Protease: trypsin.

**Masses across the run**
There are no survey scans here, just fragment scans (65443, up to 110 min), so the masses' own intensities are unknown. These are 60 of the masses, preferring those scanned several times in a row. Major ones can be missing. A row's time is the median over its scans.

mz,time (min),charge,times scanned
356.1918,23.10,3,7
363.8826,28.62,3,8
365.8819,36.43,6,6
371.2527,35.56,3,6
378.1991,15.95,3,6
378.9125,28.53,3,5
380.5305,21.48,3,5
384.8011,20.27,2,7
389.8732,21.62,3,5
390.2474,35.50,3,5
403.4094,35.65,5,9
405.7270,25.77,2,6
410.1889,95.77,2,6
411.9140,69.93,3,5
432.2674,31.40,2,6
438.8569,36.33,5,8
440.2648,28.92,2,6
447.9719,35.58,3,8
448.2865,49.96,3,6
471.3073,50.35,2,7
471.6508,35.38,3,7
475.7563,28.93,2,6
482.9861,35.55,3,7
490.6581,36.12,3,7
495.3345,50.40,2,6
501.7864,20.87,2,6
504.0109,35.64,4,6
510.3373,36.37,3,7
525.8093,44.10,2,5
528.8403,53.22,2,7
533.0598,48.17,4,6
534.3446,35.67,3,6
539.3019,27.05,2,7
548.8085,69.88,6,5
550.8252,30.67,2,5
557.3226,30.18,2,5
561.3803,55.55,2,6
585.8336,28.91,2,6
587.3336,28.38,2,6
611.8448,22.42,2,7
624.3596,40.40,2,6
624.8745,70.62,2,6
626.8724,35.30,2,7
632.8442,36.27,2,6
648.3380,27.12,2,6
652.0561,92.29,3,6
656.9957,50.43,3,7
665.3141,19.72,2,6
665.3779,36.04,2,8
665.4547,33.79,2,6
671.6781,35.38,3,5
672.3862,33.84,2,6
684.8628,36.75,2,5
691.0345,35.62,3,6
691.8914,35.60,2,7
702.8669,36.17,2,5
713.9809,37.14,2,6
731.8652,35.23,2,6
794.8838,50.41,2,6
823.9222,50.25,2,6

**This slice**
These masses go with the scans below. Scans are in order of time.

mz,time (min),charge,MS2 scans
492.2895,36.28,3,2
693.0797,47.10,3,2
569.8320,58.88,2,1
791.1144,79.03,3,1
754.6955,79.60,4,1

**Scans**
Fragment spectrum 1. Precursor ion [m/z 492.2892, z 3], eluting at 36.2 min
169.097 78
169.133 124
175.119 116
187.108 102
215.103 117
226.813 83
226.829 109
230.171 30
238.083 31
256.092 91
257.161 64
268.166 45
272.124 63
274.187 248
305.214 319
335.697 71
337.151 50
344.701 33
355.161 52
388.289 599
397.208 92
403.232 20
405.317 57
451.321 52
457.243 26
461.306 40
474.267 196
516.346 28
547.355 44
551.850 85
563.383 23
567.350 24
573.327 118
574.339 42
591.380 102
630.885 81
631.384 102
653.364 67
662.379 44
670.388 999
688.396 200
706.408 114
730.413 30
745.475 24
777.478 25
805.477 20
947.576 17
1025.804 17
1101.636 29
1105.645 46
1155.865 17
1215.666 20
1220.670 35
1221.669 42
Annotation: 175.119 y(1) | 187.108 a(2) | 215.103 b(2) | 257.161 y(2)-NH3 | 268.166 int(PVA) | 272.124 b(3) | 274.187 y(2) | 305.214 cleaved tag | 335.697 y(6)²⁺ | 355.161 b(4)-H2O | 397.208 int(PVAE) | 403.232 y(3) | 457.243 y(4)-NH3 | 474.267 y(4) | 551.850 y(7)²⁺ | 591.380 int(GTK(+304.21)) | 630.885 y(9)²⁺ | 631.384 y(9)²⁺ 13C | 653.364 y(6)-NH3 | 670.388 y(6) | 688.396 y(10)²⁺ | 706.408 int(DGTK(+304.21)) | 777.478 a(5) | 805.477 b(5)
Shortlist:
1) VDGTK(+304.21)PVAEVR (prob. 99%)

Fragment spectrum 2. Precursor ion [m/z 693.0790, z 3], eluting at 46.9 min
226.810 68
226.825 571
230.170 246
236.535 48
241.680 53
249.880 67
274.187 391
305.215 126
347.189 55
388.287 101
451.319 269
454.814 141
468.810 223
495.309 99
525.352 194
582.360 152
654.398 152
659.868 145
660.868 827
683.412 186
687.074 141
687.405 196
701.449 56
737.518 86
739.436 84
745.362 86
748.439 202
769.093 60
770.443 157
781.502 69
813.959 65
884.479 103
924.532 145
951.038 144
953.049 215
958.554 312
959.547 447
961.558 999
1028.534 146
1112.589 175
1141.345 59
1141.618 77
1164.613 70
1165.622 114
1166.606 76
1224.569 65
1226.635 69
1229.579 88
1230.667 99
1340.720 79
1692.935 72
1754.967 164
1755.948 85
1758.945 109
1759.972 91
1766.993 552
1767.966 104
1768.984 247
Annotation: 305.215 cleaved tag | 451.319 y(1) | 468.810 b(3)²⁺ | 525.352 b(4)²⁺ | 582.360 y(2) | 654.398 b(7)²⁺ | 683.412 y(3) | 687.074 prec-H2O³⁺ | 687.405 prec-NH3³⁺ | 737.518 b(1) | 739.436 b(9)-H2O²⁺ | 748.439 b(9)²⁺ | 770.443 y(4) | 813.959 b(10)²⁺ | 884.479 y(5) | 1028.534 y(7) | 1141.618 y(8) | 1340.720 y(10)
Shortlist:
1) (+304.21)-K(+304.21)AQLGSNSTMK(+304.21) (prob. 99%)

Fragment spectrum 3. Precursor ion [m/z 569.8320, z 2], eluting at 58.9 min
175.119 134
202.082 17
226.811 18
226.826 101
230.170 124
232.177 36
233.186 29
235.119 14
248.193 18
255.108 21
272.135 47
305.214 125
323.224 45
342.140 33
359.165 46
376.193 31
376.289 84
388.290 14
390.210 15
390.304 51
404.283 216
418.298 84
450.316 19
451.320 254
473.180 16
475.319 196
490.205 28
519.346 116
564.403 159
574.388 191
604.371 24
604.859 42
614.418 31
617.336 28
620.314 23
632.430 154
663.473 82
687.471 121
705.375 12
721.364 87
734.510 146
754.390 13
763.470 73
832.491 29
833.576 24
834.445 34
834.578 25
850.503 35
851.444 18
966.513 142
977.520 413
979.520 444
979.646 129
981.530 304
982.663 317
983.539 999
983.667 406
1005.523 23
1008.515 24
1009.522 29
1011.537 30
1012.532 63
Annotation: 175.119 y(1) | 272.135 y(2)-NH3 | 305.214 cleaved tag | 359.165 y(3)-NH3 | 376.193 y(3) | 390.304 a(1) | 418.298 b(1) | 490.205 y(4)-NH3 | 519.346 b(2) | 614.418 b(3)-H2O | 620.314 y(5) | 632.430 b(3) | 721.364 y(6) | 763.470 b(4) | 832.491 b(5)-H2O | 850.503 b(5)
Shortlist:
1) (+304.21)-LTLMSNR (prob. 90%)

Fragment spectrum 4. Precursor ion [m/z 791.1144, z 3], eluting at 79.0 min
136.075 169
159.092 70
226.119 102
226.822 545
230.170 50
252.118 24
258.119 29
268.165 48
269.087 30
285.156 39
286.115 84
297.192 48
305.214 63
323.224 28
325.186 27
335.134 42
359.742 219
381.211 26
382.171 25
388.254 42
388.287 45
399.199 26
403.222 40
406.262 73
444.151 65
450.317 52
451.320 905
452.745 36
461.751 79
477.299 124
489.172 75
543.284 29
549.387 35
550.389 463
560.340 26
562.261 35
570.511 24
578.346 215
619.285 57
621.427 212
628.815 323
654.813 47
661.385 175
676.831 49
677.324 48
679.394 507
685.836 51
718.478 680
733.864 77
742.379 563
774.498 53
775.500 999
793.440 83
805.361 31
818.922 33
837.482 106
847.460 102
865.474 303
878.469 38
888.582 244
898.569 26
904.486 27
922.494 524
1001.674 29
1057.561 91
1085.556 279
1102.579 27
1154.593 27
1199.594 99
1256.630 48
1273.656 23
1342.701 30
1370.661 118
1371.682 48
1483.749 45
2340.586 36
Annotation: 136.075 immonium Y | 159.092 immonium W | 226.119 int(GPA) | 268.165 int(LGP) | 285.156 int(GNL) | 286.115 int(NGN) | 305.214 cleaved tag | 325.186 int(GPAV) | 335.134 int(GYN) | 359.742 y(4)²⁺ | 388.254 y(5)²⁺ | 399.199 int(NGNL) | 406.262 b(1) | 451.320 y(1) | 477.299 b(2) | 550.389 y(2) | 560.340 b(3)-H2O | 578.346 b(3) | 621.427 y(3) | 661.385 b(4)-H2O | 679.394 b(4) | 718.478 y(4) | 775.500 y(5) | 837.482 a(5) | 847.460 b(5)-H2O | 865.474 b(5) | 888.582 y(6) | 904.486 b(6)-H2O | 922.494 b(6) | 1001.674 y(7) | 1057.561 a(7) | 1085.556 b(7) | 1199.594 b(8) | 1256.630 b(9) | 1370.661 b(10) | 1483.749 b(11)
Shortlist:
1) (+304.21)-TATTWGYNGNLLGPAVK(+304.21) (prob. 99%)

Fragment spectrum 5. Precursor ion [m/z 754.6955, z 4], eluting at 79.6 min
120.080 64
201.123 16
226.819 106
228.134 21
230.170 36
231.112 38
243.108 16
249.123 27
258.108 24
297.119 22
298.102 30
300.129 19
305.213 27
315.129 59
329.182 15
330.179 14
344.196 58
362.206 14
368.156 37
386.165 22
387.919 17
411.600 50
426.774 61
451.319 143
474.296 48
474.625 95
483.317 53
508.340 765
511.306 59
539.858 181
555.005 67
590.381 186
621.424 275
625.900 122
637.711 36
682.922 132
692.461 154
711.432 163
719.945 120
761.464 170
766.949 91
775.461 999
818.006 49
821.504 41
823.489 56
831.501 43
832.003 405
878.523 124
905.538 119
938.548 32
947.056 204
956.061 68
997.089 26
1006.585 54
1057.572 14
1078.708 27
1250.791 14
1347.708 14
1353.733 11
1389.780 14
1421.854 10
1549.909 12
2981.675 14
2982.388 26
Annotation: 120.080 immonium F | 201.123 int(TV) | 228.134 int(VQ) | 231.112 int(FT-H2O) | 243.108 int(ANG) | 249.123 int(FT) | 258.108 int(GEA) | 297.119 int(QGE-H2O) | 300.129 int(NGQ) | 305.213 cleaved tag | 315.129 int(QGE) | 329.182 int(TVQ) | 344.196 int(IFT-H2O) | 362.206 int(IFT) | 386.165 int(QGEA) | 426.774 b(2)²⁺ | 451.319 y(1) | 483.317 b(3)²⁺ | 508.340 y(2) | 539.858 b(4)²⁺ | 590.381 b(5)²⁺ | 621.424 y(3) | 625.900 b(6)²⁺ | 682.922 b(7)²⁺ | 692.461 y(4) | 711.432 b(8)²⁺ | 766.949 b(9)-NH3²⁺ | 775.461 b(9)²⁺ | 821.504 y(5) | 823.489 b(10)-NH3²⁺ | 832.003 b(10)²⁺ | 878.523 y(6) | 905.538 b(11)²⁺ | 947.056 b(12)-H2O²⁺ | 956.061 b(12)²⁺ | 997.089 b(13)-NH3²⁺ | 1006.585 y(7) | 1078.708 b(4) | 1250.791 b(6) | 1421.854 b(8) | 1549.909 b(9)
Shortlist:
1) (+304.21)-K(+304.21)DLLTANGQIFTVQGEAIGK(+304.21) (prob. 99%)

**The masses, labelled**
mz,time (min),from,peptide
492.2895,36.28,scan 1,VDGTK(+304.21)PVAEVR
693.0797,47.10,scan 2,(+304.21)-K(+304.21)AQLGSNSTMK(+304.21)
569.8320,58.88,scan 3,(+304.21)-LTLMSNR
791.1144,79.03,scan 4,(+304.21)-TATTWGYNGNLLGPAVK(+304.21)
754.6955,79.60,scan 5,(+304.21)-K(+304.21)DLLTANGQIFTVQGEAIGK(+304.21)